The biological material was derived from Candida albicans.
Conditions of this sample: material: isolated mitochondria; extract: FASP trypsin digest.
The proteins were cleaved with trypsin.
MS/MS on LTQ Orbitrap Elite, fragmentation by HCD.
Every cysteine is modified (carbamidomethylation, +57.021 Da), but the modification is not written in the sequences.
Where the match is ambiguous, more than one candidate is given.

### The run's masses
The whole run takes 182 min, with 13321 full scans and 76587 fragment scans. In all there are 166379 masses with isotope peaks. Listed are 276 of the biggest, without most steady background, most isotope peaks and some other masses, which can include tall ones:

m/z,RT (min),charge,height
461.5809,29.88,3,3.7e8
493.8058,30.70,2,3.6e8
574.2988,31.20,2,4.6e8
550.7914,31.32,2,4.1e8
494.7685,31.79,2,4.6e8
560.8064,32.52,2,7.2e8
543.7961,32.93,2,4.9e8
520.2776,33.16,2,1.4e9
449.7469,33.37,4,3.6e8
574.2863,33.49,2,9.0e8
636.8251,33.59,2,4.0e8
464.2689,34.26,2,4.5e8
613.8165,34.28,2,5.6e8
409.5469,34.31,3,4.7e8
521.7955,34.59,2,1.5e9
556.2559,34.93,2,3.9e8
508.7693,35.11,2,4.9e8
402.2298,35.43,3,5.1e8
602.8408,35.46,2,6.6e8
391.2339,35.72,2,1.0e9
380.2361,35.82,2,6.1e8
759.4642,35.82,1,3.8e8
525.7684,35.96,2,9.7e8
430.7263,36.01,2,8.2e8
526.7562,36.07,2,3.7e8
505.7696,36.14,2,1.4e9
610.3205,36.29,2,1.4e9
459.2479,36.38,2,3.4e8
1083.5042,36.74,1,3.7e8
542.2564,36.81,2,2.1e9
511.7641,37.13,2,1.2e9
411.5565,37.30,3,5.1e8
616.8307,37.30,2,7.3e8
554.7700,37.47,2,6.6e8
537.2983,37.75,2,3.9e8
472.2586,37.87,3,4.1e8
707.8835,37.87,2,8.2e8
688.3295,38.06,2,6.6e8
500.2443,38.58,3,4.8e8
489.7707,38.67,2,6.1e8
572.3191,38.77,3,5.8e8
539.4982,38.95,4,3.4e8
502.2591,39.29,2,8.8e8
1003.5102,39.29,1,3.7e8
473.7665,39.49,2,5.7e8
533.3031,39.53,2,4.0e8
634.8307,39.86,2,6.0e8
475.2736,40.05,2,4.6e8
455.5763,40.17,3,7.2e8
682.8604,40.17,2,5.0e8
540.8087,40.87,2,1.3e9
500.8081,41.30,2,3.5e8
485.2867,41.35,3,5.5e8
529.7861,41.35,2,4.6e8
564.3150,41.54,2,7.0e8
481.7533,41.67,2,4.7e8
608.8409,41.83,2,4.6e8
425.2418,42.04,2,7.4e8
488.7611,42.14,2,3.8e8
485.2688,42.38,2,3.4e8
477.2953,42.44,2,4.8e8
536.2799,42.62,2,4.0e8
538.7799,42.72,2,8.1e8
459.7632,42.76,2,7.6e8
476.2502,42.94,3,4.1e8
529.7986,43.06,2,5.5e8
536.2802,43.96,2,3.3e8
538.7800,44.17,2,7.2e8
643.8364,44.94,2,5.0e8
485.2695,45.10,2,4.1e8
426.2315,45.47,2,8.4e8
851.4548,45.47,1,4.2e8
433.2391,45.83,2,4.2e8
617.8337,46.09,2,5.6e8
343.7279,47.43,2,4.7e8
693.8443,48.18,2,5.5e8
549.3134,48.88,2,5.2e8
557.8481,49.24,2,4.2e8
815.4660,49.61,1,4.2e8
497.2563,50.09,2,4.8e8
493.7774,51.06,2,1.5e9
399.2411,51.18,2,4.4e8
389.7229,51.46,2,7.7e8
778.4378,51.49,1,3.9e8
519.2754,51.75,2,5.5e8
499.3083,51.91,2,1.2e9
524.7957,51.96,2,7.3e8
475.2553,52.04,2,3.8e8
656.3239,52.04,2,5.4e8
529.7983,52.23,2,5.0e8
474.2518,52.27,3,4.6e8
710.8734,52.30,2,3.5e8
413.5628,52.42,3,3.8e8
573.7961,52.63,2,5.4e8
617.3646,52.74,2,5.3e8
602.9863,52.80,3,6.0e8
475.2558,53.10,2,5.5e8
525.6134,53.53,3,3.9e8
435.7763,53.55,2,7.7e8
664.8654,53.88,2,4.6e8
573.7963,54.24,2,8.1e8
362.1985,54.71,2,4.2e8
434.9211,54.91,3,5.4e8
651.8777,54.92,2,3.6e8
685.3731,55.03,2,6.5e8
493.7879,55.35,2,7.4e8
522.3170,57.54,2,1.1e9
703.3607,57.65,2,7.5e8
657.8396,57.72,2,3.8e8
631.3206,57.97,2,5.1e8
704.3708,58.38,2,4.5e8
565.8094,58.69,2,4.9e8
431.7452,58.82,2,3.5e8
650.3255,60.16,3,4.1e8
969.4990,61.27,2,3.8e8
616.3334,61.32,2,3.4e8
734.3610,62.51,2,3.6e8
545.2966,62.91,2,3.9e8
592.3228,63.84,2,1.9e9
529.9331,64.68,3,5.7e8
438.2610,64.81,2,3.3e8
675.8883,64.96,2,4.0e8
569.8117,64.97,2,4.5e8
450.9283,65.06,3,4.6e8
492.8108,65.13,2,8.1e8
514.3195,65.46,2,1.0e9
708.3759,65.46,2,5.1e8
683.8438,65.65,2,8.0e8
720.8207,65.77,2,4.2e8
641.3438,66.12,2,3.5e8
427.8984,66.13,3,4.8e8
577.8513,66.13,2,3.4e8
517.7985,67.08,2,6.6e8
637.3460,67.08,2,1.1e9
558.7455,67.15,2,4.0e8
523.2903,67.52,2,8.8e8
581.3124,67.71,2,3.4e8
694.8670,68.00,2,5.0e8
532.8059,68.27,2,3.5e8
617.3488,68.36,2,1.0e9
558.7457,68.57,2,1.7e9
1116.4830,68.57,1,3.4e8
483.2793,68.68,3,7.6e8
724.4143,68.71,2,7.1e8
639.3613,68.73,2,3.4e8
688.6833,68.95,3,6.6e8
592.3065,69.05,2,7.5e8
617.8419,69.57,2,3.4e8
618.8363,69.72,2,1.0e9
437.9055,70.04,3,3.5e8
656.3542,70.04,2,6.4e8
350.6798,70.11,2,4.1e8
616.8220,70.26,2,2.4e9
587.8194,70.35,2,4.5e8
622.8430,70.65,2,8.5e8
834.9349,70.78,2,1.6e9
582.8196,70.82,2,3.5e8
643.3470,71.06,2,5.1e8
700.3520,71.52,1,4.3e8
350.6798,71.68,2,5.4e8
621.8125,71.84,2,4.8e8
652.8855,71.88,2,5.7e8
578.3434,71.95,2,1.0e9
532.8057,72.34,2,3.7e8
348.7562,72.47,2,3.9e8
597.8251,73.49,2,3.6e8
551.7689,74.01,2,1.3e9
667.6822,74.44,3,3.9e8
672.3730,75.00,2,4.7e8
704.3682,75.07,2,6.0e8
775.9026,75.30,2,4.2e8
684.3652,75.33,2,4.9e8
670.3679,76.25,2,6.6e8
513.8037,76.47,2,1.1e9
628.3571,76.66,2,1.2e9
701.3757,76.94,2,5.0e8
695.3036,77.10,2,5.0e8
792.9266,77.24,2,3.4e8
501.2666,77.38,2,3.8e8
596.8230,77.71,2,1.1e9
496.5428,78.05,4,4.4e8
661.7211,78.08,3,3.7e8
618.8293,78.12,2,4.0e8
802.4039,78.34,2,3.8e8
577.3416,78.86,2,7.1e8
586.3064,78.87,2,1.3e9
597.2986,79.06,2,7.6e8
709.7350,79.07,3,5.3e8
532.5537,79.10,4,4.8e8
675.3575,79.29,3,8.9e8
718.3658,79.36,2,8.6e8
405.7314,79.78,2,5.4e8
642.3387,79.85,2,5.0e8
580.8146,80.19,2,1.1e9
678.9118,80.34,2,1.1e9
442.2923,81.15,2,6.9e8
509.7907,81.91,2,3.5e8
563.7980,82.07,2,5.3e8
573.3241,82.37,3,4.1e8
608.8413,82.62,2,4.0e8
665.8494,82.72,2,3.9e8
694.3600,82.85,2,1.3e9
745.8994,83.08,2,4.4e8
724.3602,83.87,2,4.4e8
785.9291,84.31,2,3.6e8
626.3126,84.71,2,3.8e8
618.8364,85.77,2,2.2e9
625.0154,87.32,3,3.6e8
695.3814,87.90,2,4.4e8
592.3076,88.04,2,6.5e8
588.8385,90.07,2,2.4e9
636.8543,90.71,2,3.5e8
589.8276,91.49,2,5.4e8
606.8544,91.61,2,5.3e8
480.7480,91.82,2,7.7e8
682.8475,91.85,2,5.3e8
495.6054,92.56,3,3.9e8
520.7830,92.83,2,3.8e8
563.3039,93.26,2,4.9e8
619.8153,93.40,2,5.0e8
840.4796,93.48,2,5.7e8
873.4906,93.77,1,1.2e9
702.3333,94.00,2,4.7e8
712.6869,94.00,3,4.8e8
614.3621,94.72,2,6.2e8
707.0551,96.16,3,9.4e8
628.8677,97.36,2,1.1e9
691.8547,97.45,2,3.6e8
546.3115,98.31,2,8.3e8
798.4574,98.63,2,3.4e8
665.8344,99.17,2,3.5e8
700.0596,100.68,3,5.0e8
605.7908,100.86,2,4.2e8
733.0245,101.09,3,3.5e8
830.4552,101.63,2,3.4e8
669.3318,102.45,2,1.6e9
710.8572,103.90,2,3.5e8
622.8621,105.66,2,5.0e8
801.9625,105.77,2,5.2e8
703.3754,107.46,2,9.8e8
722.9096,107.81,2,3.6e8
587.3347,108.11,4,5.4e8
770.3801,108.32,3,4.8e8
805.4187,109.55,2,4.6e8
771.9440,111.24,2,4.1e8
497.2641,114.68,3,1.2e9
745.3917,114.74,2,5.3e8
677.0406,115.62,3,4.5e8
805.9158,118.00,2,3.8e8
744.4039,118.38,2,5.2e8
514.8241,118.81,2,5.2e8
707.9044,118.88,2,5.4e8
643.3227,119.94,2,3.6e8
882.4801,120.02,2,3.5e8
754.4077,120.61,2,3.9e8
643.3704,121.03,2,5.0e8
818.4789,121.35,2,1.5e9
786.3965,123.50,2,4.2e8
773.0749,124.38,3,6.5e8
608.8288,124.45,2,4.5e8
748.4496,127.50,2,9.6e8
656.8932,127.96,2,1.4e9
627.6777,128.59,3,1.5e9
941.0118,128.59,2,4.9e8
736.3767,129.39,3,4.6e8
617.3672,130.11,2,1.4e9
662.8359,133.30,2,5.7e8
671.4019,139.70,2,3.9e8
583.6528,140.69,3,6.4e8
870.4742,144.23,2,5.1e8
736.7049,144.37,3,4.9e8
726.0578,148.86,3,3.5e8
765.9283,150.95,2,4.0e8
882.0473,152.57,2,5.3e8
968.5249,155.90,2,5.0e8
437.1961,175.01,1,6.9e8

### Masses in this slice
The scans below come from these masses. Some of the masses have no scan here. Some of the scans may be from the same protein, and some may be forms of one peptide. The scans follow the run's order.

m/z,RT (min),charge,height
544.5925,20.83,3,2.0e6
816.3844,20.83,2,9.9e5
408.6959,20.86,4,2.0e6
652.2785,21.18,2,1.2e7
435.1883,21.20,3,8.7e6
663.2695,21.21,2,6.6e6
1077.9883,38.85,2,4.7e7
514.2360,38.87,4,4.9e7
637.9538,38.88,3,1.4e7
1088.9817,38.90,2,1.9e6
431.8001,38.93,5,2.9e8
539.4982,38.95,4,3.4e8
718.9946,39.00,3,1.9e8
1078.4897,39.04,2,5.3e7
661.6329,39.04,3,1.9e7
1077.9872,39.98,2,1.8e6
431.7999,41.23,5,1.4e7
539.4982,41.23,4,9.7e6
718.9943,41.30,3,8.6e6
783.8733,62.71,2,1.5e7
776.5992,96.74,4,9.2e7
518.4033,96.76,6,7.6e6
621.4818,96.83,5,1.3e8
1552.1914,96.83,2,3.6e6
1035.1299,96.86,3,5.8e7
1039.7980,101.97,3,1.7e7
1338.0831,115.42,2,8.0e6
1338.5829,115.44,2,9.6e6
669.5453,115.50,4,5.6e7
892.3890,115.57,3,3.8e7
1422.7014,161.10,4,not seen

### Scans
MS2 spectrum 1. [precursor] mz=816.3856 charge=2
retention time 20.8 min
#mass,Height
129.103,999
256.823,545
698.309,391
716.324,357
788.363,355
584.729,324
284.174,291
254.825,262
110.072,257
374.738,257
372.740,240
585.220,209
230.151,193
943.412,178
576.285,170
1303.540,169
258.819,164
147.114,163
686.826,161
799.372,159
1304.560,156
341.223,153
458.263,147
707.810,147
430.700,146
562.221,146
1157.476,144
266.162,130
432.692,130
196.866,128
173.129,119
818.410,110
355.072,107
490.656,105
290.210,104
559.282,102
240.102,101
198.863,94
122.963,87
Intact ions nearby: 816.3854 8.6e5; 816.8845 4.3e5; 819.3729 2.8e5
Matches:
1) VTKEQEEPDYEHK (near certain, 99%)
Protein: Cytochrome b-c1 complex subunit 6, mitochondrial (QCR6, A0A1D8PJT8)
Annotated peaks: y1 147.114 | y2 284.174 | y4 576.285 | y6 788.363 | y10 1303.540 | y11++ 716.324 | b4 458.263 | y1-H2O 129.103 | y2-H2O 266.162 | y9-NH3 1157.476 | y11-NH3++ 707.810 | a2 173.129 | H immonium 110.072

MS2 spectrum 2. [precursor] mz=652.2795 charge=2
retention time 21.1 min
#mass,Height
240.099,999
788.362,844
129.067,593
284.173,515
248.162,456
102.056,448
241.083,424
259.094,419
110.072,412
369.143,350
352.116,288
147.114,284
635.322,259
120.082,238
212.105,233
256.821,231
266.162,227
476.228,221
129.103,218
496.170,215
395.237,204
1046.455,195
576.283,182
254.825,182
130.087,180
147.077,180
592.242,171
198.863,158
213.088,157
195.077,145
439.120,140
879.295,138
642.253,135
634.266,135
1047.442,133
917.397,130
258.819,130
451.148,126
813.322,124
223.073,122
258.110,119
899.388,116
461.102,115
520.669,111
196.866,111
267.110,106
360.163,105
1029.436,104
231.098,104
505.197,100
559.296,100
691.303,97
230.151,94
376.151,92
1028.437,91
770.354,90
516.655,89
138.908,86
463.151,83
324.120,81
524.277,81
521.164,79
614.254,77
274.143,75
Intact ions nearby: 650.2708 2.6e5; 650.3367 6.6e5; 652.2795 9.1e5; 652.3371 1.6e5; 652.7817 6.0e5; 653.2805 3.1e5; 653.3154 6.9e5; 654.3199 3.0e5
Compared with scan 1, the neutral mass is about 328.21 Da lighter. The peaks in common include scan 1's y1, y2, y4 and y6.
Matches:
1) EQEEPDYEHK (near certain, 99%)
Protein: Cytochrome b-c1 complex subunit 6, mitochondrial (QCR6, A0A1D8PJT8)
Annotated peaks: y1 147.114 | y2 284.173 | y4 576.283 | y5 691.303 | y6 788.362 | y7 917.397 | y8 1046.455 | b2 258.110 | y1-H2O 129.103 | y1-NH3 130.087 | y2-H2O 266.162 | y6-H2O 770.354 | y7-H2O 899.388 | y8-H2O 1028.437 | b2-H2O 240.099 | b2-NH3 241.083 | b3-H2O 369.143 | a1 102.056 | int PD 213.088 | int EE-CO 231.098 | int EE 259.094 | int EH 267.110 | int PDY 376.151 | int EPDY 505.197 | int PDYEH 642.253 | H immonium 110.072 | y8-H2O iso1 1029.436

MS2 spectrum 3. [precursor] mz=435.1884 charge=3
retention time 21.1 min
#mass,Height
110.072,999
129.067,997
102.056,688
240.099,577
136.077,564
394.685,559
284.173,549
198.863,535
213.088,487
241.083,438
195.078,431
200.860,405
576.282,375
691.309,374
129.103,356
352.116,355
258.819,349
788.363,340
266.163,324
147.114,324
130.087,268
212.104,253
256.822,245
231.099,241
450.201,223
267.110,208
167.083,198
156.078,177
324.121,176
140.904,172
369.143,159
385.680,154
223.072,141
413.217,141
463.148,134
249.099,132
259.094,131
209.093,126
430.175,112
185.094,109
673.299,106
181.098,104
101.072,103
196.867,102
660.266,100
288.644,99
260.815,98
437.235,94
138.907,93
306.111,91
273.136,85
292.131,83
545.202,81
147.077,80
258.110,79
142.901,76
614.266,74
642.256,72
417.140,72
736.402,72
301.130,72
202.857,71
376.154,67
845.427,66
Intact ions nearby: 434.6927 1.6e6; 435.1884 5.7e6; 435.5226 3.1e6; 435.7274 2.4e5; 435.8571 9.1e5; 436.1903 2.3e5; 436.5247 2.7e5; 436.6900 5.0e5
Same neutral mass as scan 2, in a different charge state and at about the same time. Recurring here: that scan's b2, y1, y2, y4, y5 and y6.
Matches:
1) EQEEPDYEHK (near certain, 99%)
Protein: Cytochrome b-c1 complex subunit 6, mitochondrial (QCR6, A0A1D8PJT8)
Annotated peaks: y1 147.114 | y2 284.173 | y3 413.217 | y4 576.282 | y4++ 288.644 | y5 691.309 | y6 788.363 | y6++ 394.685 | b2 258.110 | y1-H2O 129.103 | y1-NH3 130.087 | y2-H2O 266.163 | y5-H2O 673.299 | y6-H2O++ 385.680 | y7-H2O++ 450.201 | b2-H2O 240.099 | b2-NH3 241.083 | b3-H2O 369.143 | a1 102.056 | int PD-CO 185.094 | int PD 213.088 | int EE-CO 231.099 | int EH-H2O 249.099 | int EE 259.094 | int EH 267.110 | int PDY 376.154 | int YEH 430.175 | int DYEH 545.202 | int PDYEH 642.256 | Q immonium 101.072 | H immonium 110.072 | Y immonium 136.077

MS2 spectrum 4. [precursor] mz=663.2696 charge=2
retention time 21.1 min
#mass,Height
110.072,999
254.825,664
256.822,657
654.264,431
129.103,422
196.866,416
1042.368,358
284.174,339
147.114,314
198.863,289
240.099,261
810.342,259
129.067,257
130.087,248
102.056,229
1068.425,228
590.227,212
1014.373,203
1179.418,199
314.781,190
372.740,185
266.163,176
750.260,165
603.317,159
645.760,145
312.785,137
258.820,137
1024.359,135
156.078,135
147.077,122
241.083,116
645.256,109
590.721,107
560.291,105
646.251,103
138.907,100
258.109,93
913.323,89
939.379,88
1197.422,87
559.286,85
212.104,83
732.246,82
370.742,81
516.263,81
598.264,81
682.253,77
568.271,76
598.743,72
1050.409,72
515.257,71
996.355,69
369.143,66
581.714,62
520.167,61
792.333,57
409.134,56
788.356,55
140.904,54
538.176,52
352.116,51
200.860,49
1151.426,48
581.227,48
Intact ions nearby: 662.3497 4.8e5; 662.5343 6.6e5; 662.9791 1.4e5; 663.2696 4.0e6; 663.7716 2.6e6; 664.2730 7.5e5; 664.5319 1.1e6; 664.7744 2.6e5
Relative to scan 2, the neutral mass is about 21.98 Da heavier. Shared peaks include scan 2's b2, y1, y2 and y6. Shifted by that mass: scan 2's y7 to 939.379, y8 to 1068.425.
Matches:
1) EQEEPDYEHK with a sodium ion in place of a proton (+21.982 Da); the site is not settled (very likely, 90%)
Protein: Cytochrome b-c1 complex subunit 6, mitochondrial (QCR6, A0A1D8PJT8)
Annotated peaks: y1 147.114 | y2 284.174 | y6 788.356 | y7 939.379 | y8 1068.425 | y9++ 598.743 | b2 258.109 | b4 538.176 | b6 750.260 | b7 913.323 | b8 1042.368 | b9 1179.418 | y1-H2O 129.103 | y1-NH3 130.087 | y2-H2O 266.163 | y8-H2O 1050.409 | y9-NH3++ 590.227 | b2-H2O 240.099 | b2-NH3 241.083 | b3-H2O 369.143 | b4-H2O 520.167 | b6-H2O 732.246 | b8-H2O 1024.359 | a1 102.056 | a8 1014.373 | a9 1151.426 | prec-H2O++ 654.264 | int QEE(na) 409.134 | H immonium 110.072

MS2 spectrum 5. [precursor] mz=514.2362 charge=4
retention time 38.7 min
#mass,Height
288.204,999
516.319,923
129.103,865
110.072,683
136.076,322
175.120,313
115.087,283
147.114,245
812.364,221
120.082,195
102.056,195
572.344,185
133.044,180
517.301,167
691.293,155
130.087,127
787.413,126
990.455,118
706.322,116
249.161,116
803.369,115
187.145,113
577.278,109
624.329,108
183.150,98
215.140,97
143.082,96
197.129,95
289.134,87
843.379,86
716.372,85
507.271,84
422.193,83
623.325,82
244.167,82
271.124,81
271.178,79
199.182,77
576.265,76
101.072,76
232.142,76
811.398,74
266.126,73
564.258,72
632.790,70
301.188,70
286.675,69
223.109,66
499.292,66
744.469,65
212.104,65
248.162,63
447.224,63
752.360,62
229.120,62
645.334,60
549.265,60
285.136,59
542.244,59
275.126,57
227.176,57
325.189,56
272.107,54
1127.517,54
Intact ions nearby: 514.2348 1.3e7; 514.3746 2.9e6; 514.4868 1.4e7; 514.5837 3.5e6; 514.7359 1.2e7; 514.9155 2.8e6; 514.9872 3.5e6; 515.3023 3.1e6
Matches:
1) AACKPFDHHFHECIER (near certain, 98%)
Protein: Cytochrome b-c1 complex subunit 6, mitochondrial (QCR6, A0A1D8PJT8)
Annotated peaks: y1 175.120 | y4 577.278 | y5 706.322 | y6 843.379 | y6++ 422.193 | y7 990.455 | y8 1127.517 | y8++ 564.258 | y9++ 632.790 | y12++ 812.364 | b2 143.082 | a2 115.087 | E immonium 102.056 | H immonium 110.072 | F immonium 120.082 | C(cam) immonium 133.044

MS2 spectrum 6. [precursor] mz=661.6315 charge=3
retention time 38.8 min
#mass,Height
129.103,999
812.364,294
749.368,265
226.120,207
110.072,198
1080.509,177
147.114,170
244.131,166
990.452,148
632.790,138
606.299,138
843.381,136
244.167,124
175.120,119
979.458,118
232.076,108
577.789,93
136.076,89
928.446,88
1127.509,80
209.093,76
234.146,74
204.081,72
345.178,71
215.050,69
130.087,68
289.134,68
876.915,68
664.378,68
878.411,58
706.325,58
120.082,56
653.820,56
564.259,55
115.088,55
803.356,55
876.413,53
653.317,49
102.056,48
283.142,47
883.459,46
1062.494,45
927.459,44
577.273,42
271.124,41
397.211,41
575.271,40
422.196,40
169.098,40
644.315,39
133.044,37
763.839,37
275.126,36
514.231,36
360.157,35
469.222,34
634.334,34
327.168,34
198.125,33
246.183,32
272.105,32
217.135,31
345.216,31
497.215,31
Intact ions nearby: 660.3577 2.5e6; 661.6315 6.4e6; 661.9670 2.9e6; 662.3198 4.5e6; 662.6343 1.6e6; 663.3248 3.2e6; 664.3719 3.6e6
Compared with scan 5, the neutral mass is about 71.04 Da lighter. Recurring here: that scan's y5, y6, y6++, y7, y8, y8++, y9++ and y12++.
Matches:
1) ACKPFDHHFHECIER (near certain, 99%)
Protein: Cytochrome b-c1 complex subunit 6, mitochondrial (QCR6, A0A1D8PJT8)
Annotated peaks: y1 175.120 | y5 706.325 | y6 843.381 | y6++ 422.196 | y7 990.452 | y8 1127.509 | y8++ 564.259 | y9++ 632.790 | y11++ 763.839 | y12++ 812.364 | y13++ 876.413 | b2 232.076 | y12-H2O++ 803.356 | a2 204.081 | int PFD 360.157 | int PFDH 497.215 | E immonium 102.056 | H immonium 110.072 | F immonium 120.082 | C(cam) immonium 133.044 | y13++ iso1 876.915

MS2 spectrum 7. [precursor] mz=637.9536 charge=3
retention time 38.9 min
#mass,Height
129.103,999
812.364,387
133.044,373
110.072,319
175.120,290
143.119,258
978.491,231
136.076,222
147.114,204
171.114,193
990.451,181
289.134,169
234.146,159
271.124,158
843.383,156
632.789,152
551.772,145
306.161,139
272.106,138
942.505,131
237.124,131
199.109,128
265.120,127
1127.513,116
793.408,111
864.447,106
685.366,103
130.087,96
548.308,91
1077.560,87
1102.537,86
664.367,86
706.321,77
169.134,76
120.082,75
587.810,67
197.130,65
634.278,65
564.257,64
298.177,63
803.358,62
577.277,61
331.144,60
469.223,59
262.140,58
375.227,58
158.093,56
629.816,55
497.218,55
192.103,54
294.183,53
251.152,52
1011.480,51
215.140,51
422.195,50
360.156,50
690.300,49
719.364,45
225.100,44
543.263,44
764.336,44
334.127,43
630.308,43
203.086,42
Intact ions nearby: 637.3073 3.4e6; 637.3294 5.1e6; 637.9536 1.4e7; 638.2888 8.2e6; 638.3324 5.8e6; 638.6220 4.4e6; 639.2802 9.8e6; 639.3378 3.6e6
Against scan 6, this peptide measures about 71.03 Da lighter. Recurring here: that scan's y5, y6, y6++, y7, y8, y8++, y9++ and y12++.
Matches:
1) CKPFDHHFHECIER (near certain, 98%)
Protein: Cytochrome b-c1 complex subunit 6, mitochondrial (QCR6, A0A1D8PJT8)
Annotated peaks: y1 175.120 | y4 577.277 | y5 706.321 | y6 843.383 | y6++ 422.195 | y7 990.451 | y8 1127.513 | y8++ 564.257 | y9++ 632.789 | y10++ 690.300 | y12++ 812.364 | b2 289.134 | y1-NH3 158.093 | y12-H2O++ 803.358 | b2-H2O 271.124 | b2-NH3 272.106 | a1 133.044 | int PFD 360.156 | int PFDH 497.218 | int PFDHH 634.278 | H immonium 110.072 | F immonium 120.082

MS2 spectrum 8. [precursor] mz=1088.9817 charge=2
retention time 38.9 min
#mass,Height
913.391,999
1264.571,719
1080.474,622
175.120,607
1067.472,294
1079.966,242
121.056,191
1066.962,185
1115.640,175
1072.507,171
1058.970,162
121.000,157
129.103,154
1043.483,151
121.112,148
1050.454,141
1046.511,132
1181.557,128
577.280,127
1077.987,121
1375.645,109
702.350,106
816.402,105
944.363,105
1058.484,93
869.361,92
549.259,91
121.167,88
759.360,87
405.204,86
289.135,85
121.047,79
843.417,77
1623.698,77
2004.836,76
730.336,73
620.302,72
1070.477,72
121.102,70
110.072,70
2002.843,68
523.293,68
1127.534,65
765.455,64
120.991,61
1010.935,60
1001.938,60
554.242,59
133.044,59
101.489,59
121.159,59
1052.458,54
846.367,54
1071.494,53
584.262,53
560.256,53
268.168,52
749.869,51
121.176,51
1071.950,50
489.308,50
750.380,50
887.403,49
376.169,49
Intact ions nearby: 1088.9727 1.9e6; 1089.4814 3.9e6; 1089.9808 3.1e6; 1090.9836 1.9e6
Matches: no peptide assigned

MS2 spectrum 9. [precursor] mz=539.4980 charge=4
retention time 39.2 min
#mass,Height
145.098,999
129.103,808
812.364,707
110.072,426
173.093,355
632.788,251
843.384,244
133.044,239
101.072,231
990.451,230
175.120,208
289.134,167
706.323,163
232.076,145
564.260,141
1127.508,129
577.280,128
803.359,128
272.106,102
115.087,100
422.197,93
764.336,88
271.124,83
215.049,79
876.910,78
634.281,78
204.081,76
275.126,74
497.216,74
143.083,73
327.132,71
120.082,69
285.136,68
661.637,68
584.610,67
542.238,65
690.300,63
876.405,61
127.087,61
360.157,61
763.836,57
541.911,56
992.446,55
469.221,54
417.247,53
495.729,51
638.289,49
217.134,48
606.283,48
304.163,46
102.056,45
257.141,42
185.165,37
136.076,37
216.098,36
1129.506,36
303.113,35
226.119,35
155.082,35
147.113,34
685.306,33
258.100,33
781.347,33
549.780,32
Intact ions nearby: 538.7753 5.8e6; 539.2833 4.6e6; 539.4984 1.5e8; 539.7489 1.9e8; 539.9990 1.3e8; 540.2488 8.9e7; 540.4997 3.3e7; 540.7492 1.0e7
Relative to scan 5, this peptide measures about 101.05 Da heavier. The peaks in common include that scan's y5, y6, y6++, y7, y8, y8++, y9++ and y12++.
Matches:
1) TAACKPFDHHFHECIER (near certain, 99%)
Protein: Cytochrome b-c1 complex subunit 6, mitochondrial (QCR6, A0A1D8PJT8)
Annotated peaks: y1 175.120 | y2 304.163 | y3 417.247 | y4 577.280 | y5 706.323 | y6 843.384 | y6++ 422.197 | y7 990.451 | y7++ 495.729 | y8 1127.508 | y8++ 564.260 | y9++ 632.788 | y10++ 690.300 | y11++ 763.836 | y12++ 812.364 | y12+++ 541.911 | y13++ 876.405 | y13+++ 584.610 | y15+++ 661.637 | y16+++ 685.306 | b2 173.093 | y12-H2O++ 803.359 | b2-H2O 155.082 | b3-H2O 226.119 | b13-NH3++ 781.347 | a2 145.098 | int AA-CO 115.087 | int AA 143.083 | int AC-CO 204.081 | int AC 232.076 | int HF-CO 257.141 | int HH 275.126 | int HF 285.136 | int CK 289.134 | int AAC 303.113 | int PFD 360.157 | int PFDH 497.216 | int PFDHH 634.281 | E immonium 102.056 | H immonium 110.072 | F immonium 120.082 | C(cam) immonium 133.044 | y11++ iso1 764.336 | y13++ iso1 876.910

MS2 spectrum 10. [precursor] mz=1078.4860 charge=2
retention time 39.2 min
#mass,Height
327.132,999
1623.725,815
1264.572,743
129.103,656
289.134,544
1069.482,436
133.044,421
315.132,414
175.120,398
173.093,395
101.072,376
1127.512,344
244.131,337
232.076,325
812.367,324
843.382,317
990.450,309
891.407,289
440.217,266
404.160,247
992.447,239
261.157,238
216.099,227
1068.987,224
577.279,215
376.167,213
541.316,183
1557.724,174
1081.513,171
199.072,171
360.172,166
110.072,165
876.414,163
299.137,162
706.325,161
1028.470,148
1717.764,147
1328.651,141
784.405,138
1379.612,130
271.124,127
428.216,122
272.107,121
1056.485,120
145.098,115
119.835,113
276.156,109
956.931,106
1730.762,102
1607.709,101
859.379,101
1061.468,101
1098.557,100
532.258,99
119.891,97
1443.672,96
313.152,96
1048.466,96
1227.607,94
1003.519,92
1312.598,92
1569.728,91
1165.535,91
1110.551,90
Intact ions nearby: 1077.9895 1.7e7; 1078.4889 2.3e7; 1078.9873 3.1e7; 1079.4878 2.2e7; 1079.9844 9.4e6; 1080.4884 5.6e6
Matches:
1) TAACKPFDHHFHECIER with an M+1 precursor (near certain, 99%)
Protein: Cytochrome b-c1 complex subunit 6, mitochondrial (QCR6, A0A1D8PJT8)
Annotated peaks: y1 175.120 | y4 577.279 | y5 706.325 | y6 843.382 | y7 990.450 | y8 1127.512 | y9 1264.572 | y12 1623.725 | y12++ 812.367 | y13++ 876.414 | b2 173.093 | b3 244.131 | b4 404.160 | b5 532.258 | b8 891.407 | b9 1028.470 | b10 1165.535 | b11 1312.598 | a2 145.098 | a4 376.167 | prec-H2O++ 1068.987 | prec-NH3++ 1069.482 | int AC 232.076 | int CK 289.134 | int ACK 360.172 | H immonium 110.072 | C(cam) immonium 133.044

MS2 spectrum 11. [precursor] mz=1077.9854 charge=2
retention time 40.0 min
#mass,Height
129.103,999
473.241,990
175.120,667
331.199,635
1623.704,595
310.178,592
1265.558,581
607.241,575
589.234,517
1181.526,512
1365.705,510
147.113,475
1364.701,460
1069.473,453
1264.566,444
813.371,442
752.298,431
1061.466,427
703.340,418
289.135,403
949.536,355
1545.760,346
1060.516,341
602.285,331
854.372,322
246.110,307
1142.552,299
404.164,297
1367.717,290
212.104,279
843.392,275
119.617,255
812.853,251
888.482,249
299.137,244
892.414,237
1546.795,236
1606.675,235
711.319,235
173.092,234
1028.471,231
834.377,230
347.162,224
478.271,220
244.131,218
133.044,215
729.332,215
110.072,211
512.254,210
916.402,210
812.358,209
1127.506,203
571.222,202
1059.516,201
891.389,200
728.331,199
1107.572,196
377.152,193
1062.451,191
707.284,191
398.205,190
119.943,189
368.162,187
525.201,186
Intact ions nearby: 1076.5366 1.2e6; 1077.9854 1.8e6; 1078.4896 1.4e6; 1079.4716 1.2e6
The same neutral mass as scan 9, at another charge. Shared peaks include scan 9's b2, y1, y6, y8 and y12++.
Matches:
1) TAACKPFDHHFHECIER (near certain, 99%)
Protein: Cytochrome b-c1 complex subunit 6, mitochondrial (QCR6, A0A1D8PJT8)
Annotated peaks: y1 175.120 | y6 843.392 | y8 1127.506 | y9 1264.566 | y12 1623.704 | y12++ 812.358 | b2 173.092 | b3 244.131 | b4 404.164 | b8 891.389 | b9 1028.471 | y12-NH3 1606.675 | prec-NH3++ 1069.473 | H immonium 110.072 | C(cam) immonium 133.044 | y12++ iso1 812.853

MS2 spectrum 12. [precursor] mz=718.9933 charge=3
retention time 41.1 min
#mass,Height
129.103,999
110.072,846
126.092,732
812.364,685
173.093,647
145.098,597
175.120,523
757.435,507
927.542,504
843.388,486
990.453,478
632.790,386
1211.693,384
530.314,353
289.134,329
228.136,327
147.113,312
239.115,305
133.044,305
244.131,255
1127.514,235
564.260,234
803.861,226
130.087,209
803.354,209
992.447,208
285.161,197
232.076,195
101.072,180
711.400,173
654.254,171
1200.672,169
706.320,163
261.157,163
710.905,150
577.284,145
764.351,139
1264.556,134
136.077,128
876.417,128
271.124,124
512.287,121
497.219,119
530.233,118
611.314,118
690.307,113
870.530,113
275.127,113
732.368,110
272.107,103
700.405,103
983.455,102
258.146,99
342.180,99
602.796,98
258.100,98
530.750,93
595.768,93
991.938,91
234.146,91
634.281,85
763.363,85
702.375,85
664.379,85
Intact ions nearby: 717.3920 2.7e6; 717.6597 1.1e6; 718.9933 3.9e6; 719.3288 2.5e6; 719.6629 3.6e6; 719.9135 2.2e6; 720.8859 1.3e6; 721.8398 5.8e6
Same neutral mass as scan 11, in a different charge state. Shared peaks include scan 11's b2, b3, y1, y6, y8 and y12++.
Matches:
1) TAACKPFDHHFHECIER (near certain, 99%)
Protein: Cytochrome b-c1 complex subunit 6, mitochondrial (QCR6, A0A1D8PJT8)
Annotated peaks: y1 175.120 | y4 577.284 | y5 706.320 | y6 843.388 | y7 990.453 | y8 1127.514 | y8++ 564.260 | y9++ 632.790 | y10++ 690.307 | y12++ 812.364 | y13++ 876.417 | y15++ 991.938 | b2 173.093 | b3 244.131 | y12-H2O++ 803.354 | y12-NH3++ 803.861 | a2 145.098 | int AC 232.076 | int HH 275.127 | int CK 289.134 | int PFDH 497.219 | int PFDHH 634.281 | H immonium 110.072 | C(cam) immonium 133.044 | y15++ iso1 992.447

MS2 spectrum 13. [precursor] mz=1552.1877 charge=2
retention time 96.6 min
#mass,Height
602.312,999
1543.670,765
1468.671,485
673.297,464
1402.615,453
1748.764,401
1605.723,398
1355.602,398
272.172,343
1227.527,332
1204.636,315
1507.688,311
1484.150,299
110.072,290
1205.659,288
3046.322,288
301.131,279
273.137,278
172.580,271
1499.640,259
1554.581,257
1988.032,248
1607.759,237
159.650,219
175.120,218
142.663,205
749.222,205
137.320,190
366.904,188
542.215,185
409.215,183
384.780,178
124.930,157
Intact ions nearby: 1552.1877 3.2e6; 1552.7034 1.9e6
Matches:
1) HYKEDCIEEFFHLQHCVNDCVAPR (very likely, 90%)
Protein: Cytochrome b-c1 complex subunit 6, mitochondrial (QCR6, A0A1D8PJT8)
Annotated peaks: y1 175.120 | y2 272.172 | y5 602.312 | y10 1227.527 | y11 1355.602 | y12 1468.671 | y13 1605.723 | b2 301.131 | b5 673.297 | b13 1748.764 | a2 273.137 | prec-NH3++ 1543.670 | H immonium 110.072

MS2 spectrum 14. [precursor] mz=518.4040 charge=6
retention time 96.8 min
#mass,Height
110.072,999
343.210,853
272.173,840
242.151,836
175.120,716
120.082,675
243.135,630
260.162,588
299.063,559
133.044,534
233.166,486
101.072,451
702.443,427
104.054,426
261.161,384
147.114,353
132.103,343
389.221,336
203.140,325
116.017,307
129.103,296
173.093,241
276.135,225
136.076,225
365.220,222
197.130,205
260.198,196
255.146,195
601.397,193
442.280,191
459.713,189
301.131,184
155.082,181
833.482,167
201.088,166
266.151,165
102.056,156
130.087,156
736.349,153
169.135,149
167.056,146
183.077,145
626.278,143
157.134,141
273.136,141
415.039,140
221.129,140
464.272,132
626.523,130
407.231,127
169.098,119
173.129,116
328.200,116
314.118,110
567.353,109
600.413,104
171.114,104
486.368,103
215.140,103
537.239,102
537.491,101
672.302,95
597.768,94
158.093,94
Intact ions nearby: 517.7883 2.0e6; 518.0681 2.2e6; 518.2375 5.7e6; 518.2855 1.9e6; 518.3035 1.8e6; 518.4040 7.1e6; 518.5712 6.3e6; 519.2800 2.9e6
Matches:
1) HYKEDCIEEFFHLQHCVNDCVAPR with an M+2 precursor (likely, 80%)
Protein: Cytochrome b-c1 complex subunit 6, mitochondrial (QCR6, A0A1D8PJT8), if the peptide is right
Annotated peaks: y1 175.120 | y2 272.173 | y3 343.210 | y4 442.280 | b2 301.131 | y1-NH3 158.093 | y2-NH3 255.146 | a2 273.136 | Q immonium 101.072 | E immonium 102.056 | H immonium 110.072 | F immonium 120.082 | C(cam) immonium 133.044 | Y immonium 136.076

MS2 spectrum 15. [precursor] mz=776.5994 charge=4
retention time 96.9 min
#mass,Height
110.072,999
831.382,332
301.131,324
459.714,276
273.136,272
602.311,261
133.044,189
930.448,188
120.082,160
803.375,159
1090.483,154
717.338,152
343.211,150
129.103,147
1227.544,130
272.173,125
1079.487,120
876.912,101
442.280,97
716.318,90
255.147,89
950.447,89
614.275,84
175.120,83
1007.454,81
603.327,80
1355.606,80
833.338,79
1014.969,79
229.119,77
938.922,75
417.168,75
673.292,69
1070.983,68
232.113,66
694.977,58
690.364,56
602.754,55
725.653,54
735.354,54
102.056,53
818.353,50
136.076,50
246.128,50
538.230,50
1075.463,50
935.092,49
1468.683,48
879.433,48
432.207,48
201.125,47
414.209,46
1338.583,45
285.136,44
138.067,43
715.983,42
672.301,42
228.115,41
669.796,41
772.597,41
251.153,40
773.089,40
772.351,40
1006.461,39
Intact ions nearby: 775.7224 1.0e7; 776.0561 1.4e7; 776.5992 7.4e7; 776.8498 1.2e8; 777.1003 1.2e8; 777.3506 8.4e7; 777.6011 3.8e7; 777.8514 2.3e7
The same neutral mass as scan 13, in a different charge state and at about the same time. Recurring here: scan 13's b2, b5, y1, y2, y5, y10, y11 and y12.
Matches:
1) HYKEDCIEEFFHLQHCVNDCVAPR (near certain, 99%)
Protein: Cytochrome b-c1 complex subunit 6, mitochondrial (QCR6, A0A1D8PJT8)
Annotated peaks: y1 175.120 | y2 272.173 | y3 343.211 | y4 442.280 | y5 602.311 | y6 717.338 | y7 831.382 | y8 930.448 | y9 1090.483 | y10 1227.544 | y10++ 614.275 | y11 1355.606 | y12 1468.683 | y13++ 803.375 | y14++ 876.912 | y15++ 950.447 | y16++ 1014.969 | y17++ 1079.487 | y22+++ 935.092 | b2 301.131 | b5 673.292 | b6++ 417.168 | b8 1075.463 | b8++ 538.230 | b9++ 602.754 | b12++ 818.353 | b14++ 938.922 | b15++ 1007.454 | y2-NH3 255.147 | y11-NH3 1338.583 | y11-NH3++ 669.796 | y16-NH3++ 1006.461 | y17-NH3++ 1070.983 | a2 273.136 | prec-NH3++++ 772.351 | int HL 251.153 | int FH 285.136 | int FFH 432.207 | E immonium 102.056 | H immonium 110.072 | F immonium 120.082 | C(cam) immonium 133.044 | Y immonium 136.076 | prec-NH3++++ iso1 772.597

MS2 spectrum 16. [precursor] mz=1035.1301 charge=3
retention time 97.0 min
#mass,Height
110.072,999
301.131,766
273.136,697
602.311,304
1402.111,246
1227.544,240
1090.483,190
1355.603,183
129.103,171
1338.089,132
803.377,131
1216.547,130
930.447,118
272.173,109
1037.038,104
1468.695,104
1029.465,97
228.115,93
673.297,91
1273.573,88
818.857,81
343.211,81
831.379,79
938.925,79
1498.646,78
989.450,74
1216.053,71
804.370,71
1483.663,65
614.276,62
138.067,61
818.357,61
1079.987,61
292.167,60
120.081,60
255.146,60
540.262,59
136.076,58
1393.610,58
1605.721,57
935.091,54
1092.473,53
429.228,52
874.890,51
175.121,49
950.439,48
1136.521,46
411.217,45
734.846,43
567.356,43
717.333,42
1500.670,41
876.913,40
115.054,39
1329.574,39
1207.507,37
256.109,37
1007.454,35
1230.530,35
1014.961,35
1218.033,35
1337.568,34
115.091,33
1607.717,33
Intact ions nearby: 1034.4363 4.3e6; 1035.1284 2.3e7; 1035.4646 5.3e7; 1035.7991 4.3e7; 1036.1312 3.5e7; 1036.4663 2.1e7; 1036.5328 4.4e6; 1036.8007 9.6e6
The same neutral mass as scan 15, at another charge and at about the same time. Recurring here: that scan's y10++, y11, y12, y13++, y14++, y15++, y16++ and y22+++.
Matches:
1) HYKEDCIEEFFHLQHCVNDCVAPR (near certain, 99%)
Protein: Cytochrome b-c1 complex subunit 6, mitochondrial (QCR6, A0A1D8PJT8)
Annotated peaks: y1 175.121 | y2 272.173 | y3 343.211 | y5 602.311 | y6 717.333 | y7 831.379 | y8 930.447 | y9 1090.483 | y10 1227.544 | y10++ 614.276 | y11 1355.603 | y12 1468.695 | y12++ 734.846 | y13 1605.721 | y13++ 803.377 | y14++ 876.913 | y15++ 950.439 | y16++ 1014.961 | y19++ 1216.053 | y20++ 1273.573 | y21++ 1338.089 | y22++ 1402.111 | y22+++ 935.091 | y23++ 1483.663 | y23+++ 989.450 | b2 301.131 | b3 429.228 | b5 673.297 | b11 1498.646 | b12++ 818.357 | b13++ 874.890 | b14++ 938.925 | b15++ 1007.454 | y2-NH3 255.146 | y21-NH3++ 1329.574 | y22-NH3++ 1393.610 | b3-H2O 411.217 | b4-H2O 540.262 | a2 273.136 | prec-NH3+++ 1029.465 | int YK 292.167 | H immonium 110.072 | F immonium 120.081 | Y immonium 136.076 | b12++ iso1 818.857 | y19++ iso1 1216.547

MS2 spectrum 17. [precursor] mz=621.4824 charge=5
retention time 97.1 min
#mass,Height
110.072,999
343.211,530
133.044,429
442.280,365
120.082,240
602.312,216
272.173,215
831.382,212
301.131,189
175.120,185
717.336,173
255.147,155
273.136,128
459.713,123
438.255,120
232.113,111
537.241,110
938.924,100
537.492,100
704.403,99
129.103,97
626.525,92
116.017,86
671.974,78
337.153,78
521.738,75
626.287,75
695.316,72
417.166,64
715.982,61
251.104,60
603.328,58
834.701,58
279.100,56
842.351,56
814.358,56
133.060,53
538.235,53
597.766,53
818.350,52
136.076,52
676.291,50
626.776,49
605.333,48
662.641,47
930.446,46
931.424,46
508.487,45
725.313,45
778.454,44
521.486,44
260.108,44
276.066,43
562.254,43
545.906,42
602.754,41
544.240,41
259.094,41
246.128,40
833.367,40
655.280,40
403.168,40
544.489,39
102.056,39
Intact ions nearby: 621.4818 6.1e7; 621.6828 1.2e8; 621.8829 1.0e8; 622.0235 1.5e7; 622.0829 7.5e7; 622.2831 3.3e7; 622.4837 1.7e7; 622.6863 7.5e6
Same neutral mass as scan 15, in a different charge state and at about the same time. The peaks in common include that scan's y1, y2, y3, y4, y5, y6, y7 and y8.
Matches:
1) HYKEDCIEEFFHLQHCVNDCVAPR (near certain, 99%)
Protein: Cytochrome b-c1 complex subunit 6, mitochondrial (QCR6, A0A1D8PJT8)
Annotated peaks: y1 175.120 | y2 272.173 | y3 343.211 | y4 442.280 | y5 602.312 | y6 717.336 | y7 831.382 | y8 930.446 | b2 301.131 | b5++ 337.153 | b6++ 417.166 | b8++ 538.235 | b9++ 602.754 | b10++ 676.291 | b12++ 818.350 | b12+++ 545.906 | b14++ 938.924 | b14+++ 626.287 | b15+++ 671.974 | b16+++ 725.313 | b19+++ 834.701 | y2-NH3 255.147 | y7-NH3 814.358 | b5-H2O 655.280 | a2 273.136 | int CV-CO 232.113 | int EE 259.094 | int CV 260.108 | int DC 276.066 | int CIE 403.168 | E immonium 102.056 | H immonium 110.072 | F immonium 120.082 | C(cam) immonium 133.044 | Y immonium 136.076

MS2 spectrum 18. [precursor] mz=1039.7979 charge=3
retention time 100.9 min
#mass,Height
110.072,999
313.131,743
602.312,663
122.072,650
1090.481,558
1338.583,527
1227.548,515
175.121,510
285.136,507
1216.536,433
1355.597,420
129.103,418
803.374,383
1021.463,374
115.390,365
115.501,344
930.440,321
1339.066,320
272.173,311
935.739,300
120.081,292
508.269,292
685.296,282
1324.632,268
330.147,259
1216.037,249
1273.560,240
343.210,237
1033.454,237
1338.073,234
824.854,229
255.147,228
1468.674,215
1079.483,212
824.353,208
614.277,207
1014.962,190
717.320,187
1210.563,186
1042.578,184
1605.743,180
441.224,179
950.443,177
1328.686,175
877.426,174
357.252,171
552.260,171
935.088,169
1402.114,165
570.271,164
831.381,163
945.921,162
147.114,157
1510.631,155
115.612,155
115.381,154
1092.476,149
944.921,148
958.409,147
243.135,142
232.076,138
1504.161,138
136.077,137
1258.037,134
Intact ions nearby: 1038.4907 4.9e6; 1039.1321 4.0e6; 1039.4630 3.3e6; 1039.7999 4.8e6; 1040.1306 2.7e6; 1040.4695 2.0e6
Compared with scan 17, this peptide measures about 14.00 Da heavier. The peaks in common include scan 17's y1, y2, y3, y5, y7 and y8. Moved by the same mass, divided by the ion's charge: scan 17's b14++ to 945.921.
Matches:
1) HYK(me)EDCIEEFFHLQHCVNDCVAPR (likely, 70%)
2) HYKE(me)DCIEEFFHLQHCVNDCVAPR (long shot, 15%)
Protein: Cytochrome b-c1 complex subunit 6, mitochondrial (QCR6, A0A1D8PJT8)
Annotated peaks, taking the likeliest candidate: y1 175.121 | y2 272.173 | y3 343.210 | y5 602.312 | y7 831.381 | y8 930.440 | y9 1090.481 | y10 1227.548 | y10++ 614.277 | y11 1355.597 | y12 1468.674 | y13 1605.743 | y13++ 803.374 | y15++ 950.443 | y16++ 1014.962 | y17++ 1079.483 | y19++ 1216.037 | y20++ 1273.560 | y21++ 1338.073 | b14++ 945.921 | b20++ 1338.583 | y2-NH3 255.147 | int IE 243.135 | int FH 285.136 | H immonium 110.072 | F immonium 120.081 | Y immonium 136.077 | y19++ iso1 1216.536

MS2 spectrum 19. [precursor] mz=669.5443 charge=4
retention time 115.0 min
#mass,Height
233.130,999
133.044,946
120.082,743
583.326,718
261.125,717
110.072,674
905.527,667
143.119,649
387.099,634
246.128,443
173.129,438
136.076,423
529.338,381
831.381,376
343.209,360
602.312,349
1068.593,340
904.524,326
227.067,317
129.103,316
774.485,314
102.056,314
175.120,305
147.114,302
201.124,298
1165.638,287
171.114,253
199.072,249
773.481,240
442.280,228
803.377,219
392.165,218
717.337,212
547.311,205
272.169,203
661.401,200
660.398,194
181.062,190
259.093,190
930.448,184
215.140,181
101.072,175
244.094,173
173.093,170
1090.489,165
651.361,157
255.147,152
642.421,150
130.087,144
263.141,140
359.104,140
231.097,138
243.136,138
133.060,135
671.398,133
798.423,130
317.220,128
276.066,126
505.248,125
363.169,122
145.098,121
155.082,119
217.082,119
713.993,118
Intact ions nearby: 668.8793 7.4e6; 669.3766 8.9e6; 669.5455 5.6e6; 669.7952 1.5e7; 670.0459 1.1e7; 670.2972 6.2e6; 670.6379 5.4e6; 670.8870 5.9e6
Compared with scan 13, this peptide measures about 428.21 Da lighter. The peaks in common include that scan's y1, y2 and y5.
Matches:
1) EDCIEEFFHLQHCVNDCVAPR (near certain, 99%)
Protein: Cytochrome b-c1 complex subunit 6, mitochondrial (QCR6, A0A1D8PJT8)
Annotated peaks: y1 175.120 | y2 272.169 | y3 343.209 | y4 442.280 | y5 602.312 | y6 717.337 | y7 831.381 | y8 930.448 | y9 1090.489 | y13++ 803.377 | y2-NH3 255.147 | b2-H2O 227.067 | b3-H2O 387.099 | a1 102.056 | a2 217.082 | Q immonium 101.072 | H immonium 110.072 | F immonium 120.082 | C(cam) immonium 133.044

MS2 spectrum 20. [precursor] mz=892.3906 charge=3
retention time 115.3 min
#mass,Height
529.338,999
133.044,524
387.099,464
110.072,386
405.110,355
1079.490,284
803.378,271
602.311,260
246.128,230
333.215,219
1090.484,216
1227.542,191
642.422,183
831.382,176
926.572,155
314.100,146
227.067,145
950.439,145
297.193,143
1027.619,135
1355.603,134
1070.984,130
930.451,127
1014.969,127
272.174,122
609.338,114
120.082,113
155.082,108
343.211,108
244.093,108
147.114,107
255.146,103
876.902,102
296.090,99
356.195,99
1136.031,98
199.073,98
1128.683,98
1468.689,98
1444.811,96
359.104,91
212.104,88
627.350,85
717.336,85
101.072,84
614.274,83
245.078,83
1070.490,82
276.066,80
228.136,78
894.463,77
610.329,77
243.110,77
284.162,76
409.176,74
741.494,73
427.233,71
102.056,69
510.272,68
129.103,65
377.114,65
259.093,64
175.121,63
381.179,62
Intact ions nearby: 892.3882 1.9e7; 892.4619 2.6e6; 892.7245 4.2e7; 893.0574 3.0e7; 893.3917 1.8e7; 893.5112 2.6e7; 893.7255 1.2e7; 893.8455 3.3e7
The same neutral mass as scan 19, at another charge and at about the same time. The peaks in common include scan 19's y2, y3, y5, y6, y7, y8, y9 and y13++.
Matches:
1) EDCIEEFFHLQHCVNDCVAPR (near certain, 99%)
Protein: Cytochrome b-c1 complex subunit 6, mitochondrial (QCR6, A0A1D8PJT8)
Annotated peaks: y1 175.121 | y2 272.174 | y3 343.211 | y5 602.311 | y6 717.336 | y7 831.382 | y8 930.451 | y9 1090.484 | y10 1227.542 | y10++ 614.274 | y11 1355.603 | y12 1468.689 | y13++ 803.378 | y15++ 950.439 | y16++ 1014.969 | y17++ 1079.490 | y18++ 1136.031 | b2 245.078 | b3 405.110 | y2-NH3 255.146 | y17-H2O++ 1070.490 | y17-NH3++ 1070.984 | b2-H2O 227.067 | b3-H2O 387.099 | a1 102.056 | a3 377.114 | int EE 259.093 | int DC 276.066 | Q immonium 101.072 | H immonium 110.072 | F immonium 120.082 | C(cam) immonium 133.044

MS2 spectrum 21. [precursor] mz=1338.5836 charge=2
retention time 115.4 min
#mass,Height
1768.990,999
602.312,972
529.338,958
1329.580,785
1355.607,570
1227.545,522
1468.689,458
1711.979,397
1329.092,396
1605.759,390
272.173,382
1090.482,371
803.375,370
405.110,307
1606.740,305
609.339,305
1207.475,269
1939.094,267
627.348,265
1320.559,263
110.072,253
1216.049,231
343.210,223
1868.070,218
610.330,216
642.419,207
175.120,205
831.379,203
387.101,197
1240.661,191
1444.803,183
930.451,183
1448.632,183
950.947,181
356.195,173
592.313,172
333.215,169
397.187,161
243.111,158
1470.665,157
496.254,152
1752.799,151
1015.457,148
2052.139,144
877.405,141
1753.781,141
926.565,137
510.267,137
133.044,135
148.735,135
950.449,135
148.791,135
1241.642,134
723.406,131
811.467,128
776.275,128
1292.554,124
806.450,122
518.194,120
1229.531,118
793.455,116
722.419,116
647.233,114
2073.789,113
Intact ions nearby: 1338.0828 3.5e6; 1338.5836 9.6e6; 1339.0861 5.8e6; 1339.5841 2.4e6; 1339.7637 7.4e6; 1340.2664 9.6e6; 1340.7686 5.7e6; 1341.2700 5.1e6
Matches:
1) EDCIEEFFHLQHCVNDCVAPR with an M+1 precursor (near certain, 99%)
Protein: Cytochrome b-c1 complex subunit 6, mitochondrial (QCR6, A0A1D8PJT8)
Annotated peaks: y1 175.120 | y2 272.173 | y3 343.210 | y5 602.312 | y7 831.379 | y8 930.451 | y9 1090.482 | y10 1227.545 | y11 1355.607 | y12 1468.689 | y13 1605.759 | y13++ 803.375 | y14 1752.799 | y15++ 950.449 | y19++ 1216.049 | b3 405.110 | b4 518.194 | b5 647.233 | b6 776.275 | b9 1207.475 | b10 1320.559 | b11 1448.632 | b3-H2O 387.101 | prec-H2O++ 1329.092 | prec-NH3++ 1329.580 | H immonium 110.072 | C(cam) immonium 133.044 | y15++ iso1 950.947

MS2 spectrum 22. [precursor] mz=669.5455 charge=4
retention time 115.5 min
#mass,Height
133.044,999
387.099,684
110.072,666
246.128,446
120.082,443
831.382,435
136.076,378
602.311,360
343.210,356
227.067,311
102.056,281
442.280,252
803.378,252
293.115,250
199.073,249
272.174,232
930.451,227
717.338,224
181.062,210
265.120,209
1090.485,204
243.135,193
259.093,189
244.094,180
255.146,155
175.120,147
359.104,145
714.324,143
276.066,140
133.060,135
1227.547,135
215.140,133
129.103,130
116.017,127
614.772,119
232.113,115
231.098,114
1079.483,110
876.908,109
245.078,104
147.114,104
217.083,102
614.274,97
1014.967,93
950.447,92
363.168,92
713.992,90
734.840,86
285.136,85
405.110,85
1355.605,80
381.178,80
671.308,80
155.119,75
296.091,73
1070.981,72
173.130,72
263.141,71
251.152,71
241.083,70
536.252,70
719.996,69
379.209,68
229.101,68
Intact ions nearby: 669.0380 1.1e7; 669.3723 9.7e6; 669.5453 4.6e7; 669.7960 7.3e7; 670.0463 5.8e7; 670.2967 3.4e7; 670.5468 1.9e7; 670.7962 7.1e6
The same neutral mass as scan 20, in a different charge state and at about the same time. Shared peaks include scan 20's y9, y10, y10++, y11, y13++, y15++, y16++ and y17++.
Matches:
1) EDCIEEFFHLQHCVNDCVAPR (near certain, 99%)
Protein: Cytochrome b-c1 complex subunit 6, mitochondrial (QCR6, A0A1D8PJT8)
Annotated peaks: y1 175.120 | y2 272.174 | y3 343.210 | y4 442.280 | y5 602.311 | y6 717.338 | y7 831.382 | y8 930.451 | y9 1090.485 | y10 1227.547 | y10++ 614.274 | y11 1355.605 | y12++ 734.840 | y13++ 803.378 | y14++ 876.908 | y15++ 950.447 | y16++ 1014.967 | y17++ 1079.483 | y17+++ 719.996 | b2 245.078 | b3 405.110 | y2-NH3 255.146 | y17-NH3++ 1070.981 | b2-H2O 227.067 | b3-H2O 387.099 | a1 102.056 | a2 217.083 | int IE-CO 215.140 | int EE-CO 231.098 | int EE-H2O 241.083 | int IE 243.135 | int HL 251.152 | int EE 259.093 | int DC 276.066 | int FH 285.136 | int HLQ 379.209 | H immonium 110.072 | F immonium 120.082 | C(cam) immonium 133.044 | y10++ iso1 614.772

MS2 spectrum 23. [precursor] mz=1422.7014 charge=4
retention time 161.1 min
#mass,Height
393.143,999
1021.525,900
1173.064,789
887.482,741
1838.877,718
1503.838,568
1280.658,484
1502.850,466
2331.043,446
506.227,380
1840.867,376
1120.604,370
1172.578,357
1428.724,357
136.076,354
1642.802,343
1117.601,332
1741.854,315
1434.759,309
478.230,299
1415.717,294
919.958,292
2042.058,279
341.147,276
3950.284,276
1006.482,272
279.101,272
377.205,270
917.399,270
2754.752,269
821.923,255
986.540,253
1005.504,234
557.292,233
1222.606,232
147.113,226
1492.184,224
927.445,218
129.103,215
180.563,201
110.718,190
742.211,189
Matches: none found

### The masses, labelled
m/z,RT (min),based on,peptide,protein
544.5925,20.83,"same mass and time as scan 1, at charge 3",VTKEQEEPDYEHK,QCR6
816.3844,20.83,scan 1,VTKEQEEPDYEHK,QCR6
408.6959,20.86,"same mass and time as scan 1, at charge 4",VTKEQEEPDYEHK,QCR6
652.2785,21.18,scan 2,EQEEPDYEHK,QCR6
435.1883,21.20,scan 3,EQEEPDYEHK,QCR6
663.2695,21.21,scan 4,EQEEPDYEHK + a sodium ion in place of a proton (+21.982 Da) (site open),QCR6
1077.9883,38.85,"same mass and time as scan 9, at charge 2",TAACKPFDHHFHECIER,QCR6
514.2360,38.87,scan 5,AACKPFDHHFHECIER,QCR6
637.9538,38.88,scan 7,CKPFDHHFHECIER,QCR6
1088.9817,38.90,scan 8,unknown,-
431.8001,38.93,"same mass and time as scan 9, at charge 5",TAACKPFDHHFHECIER,QCR6
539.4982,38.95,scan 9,TAACKPFDHHFHECIER,QCR6
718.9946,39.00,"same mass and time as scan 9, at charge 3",TAACKPFDHHFHECIER,QCR6
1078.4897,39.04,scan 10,TAACKPFDHHFHECIER with an M+1 precursor,QCR6
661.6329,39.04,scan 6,ACKPFDHHFHECIER,QCR6
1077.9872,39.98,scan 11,TAACKPFDHHFHECIER,QCR6
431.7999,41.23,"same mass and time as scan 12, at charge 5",TAACKPFDHHFHECIER,QCR6
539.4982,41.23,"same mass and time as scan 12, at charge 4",TAACKPFDHHFHECIER,QCR6
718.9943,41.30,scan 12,TAACKPFDHHFHECIER,QCR6
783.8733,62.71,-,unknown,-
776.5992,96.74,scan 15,HYKEDCIEEFFHLQHCVNDCVAPR,QCR6
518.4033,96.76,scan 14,HYKEDCIEEFFHLQHCVNDCVAPR with an M+2 precursor (uncertain),"QCR6, if the peptide is right"
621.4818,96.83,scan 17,HYKEDCIEEFFHLQHCVNDCVAPR,QCR6
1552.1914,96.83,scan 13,HYKEDCIEEFFHLQHCVNDCVAPR,QCR6
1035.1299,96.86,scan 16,HYKEDCIEEFFHLQHCVNDCVAPR,QCR6
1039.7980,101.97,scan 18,HYK(me)EDCIEEFFHLQHCVNDCVAPR (site uncertain),QCR6
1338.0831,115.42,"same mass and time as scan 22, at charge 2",EDCIEEFFHLQHCVNDCVAPR,QCR6
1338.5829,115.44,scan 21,EDCIEEFFHLQHCVNDCVAPR with an M+1 precursor,QCR6
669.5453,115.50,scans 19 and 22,EDCIEEFFHLQHCVNDCVAPR,QCR6
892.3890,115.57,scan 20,EDCIEEFFHLQHCVNDCVAPR,QCR6
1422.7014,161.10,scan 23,unknown,-

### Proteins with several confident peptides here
- Scans 1, 2, 3, 4, 5, 6, 7, 9, 10, 11, 12, 13, 15, 16, 17, 18, 19, 20, 21 and 22: 8 peptides of Cytochrome b-c1 complex subunit 6, mitochondrial (QCR6, A0A1D8PJT8). These scans cover residues 76-129 of its 135 residues. Scan 14 may belong here too.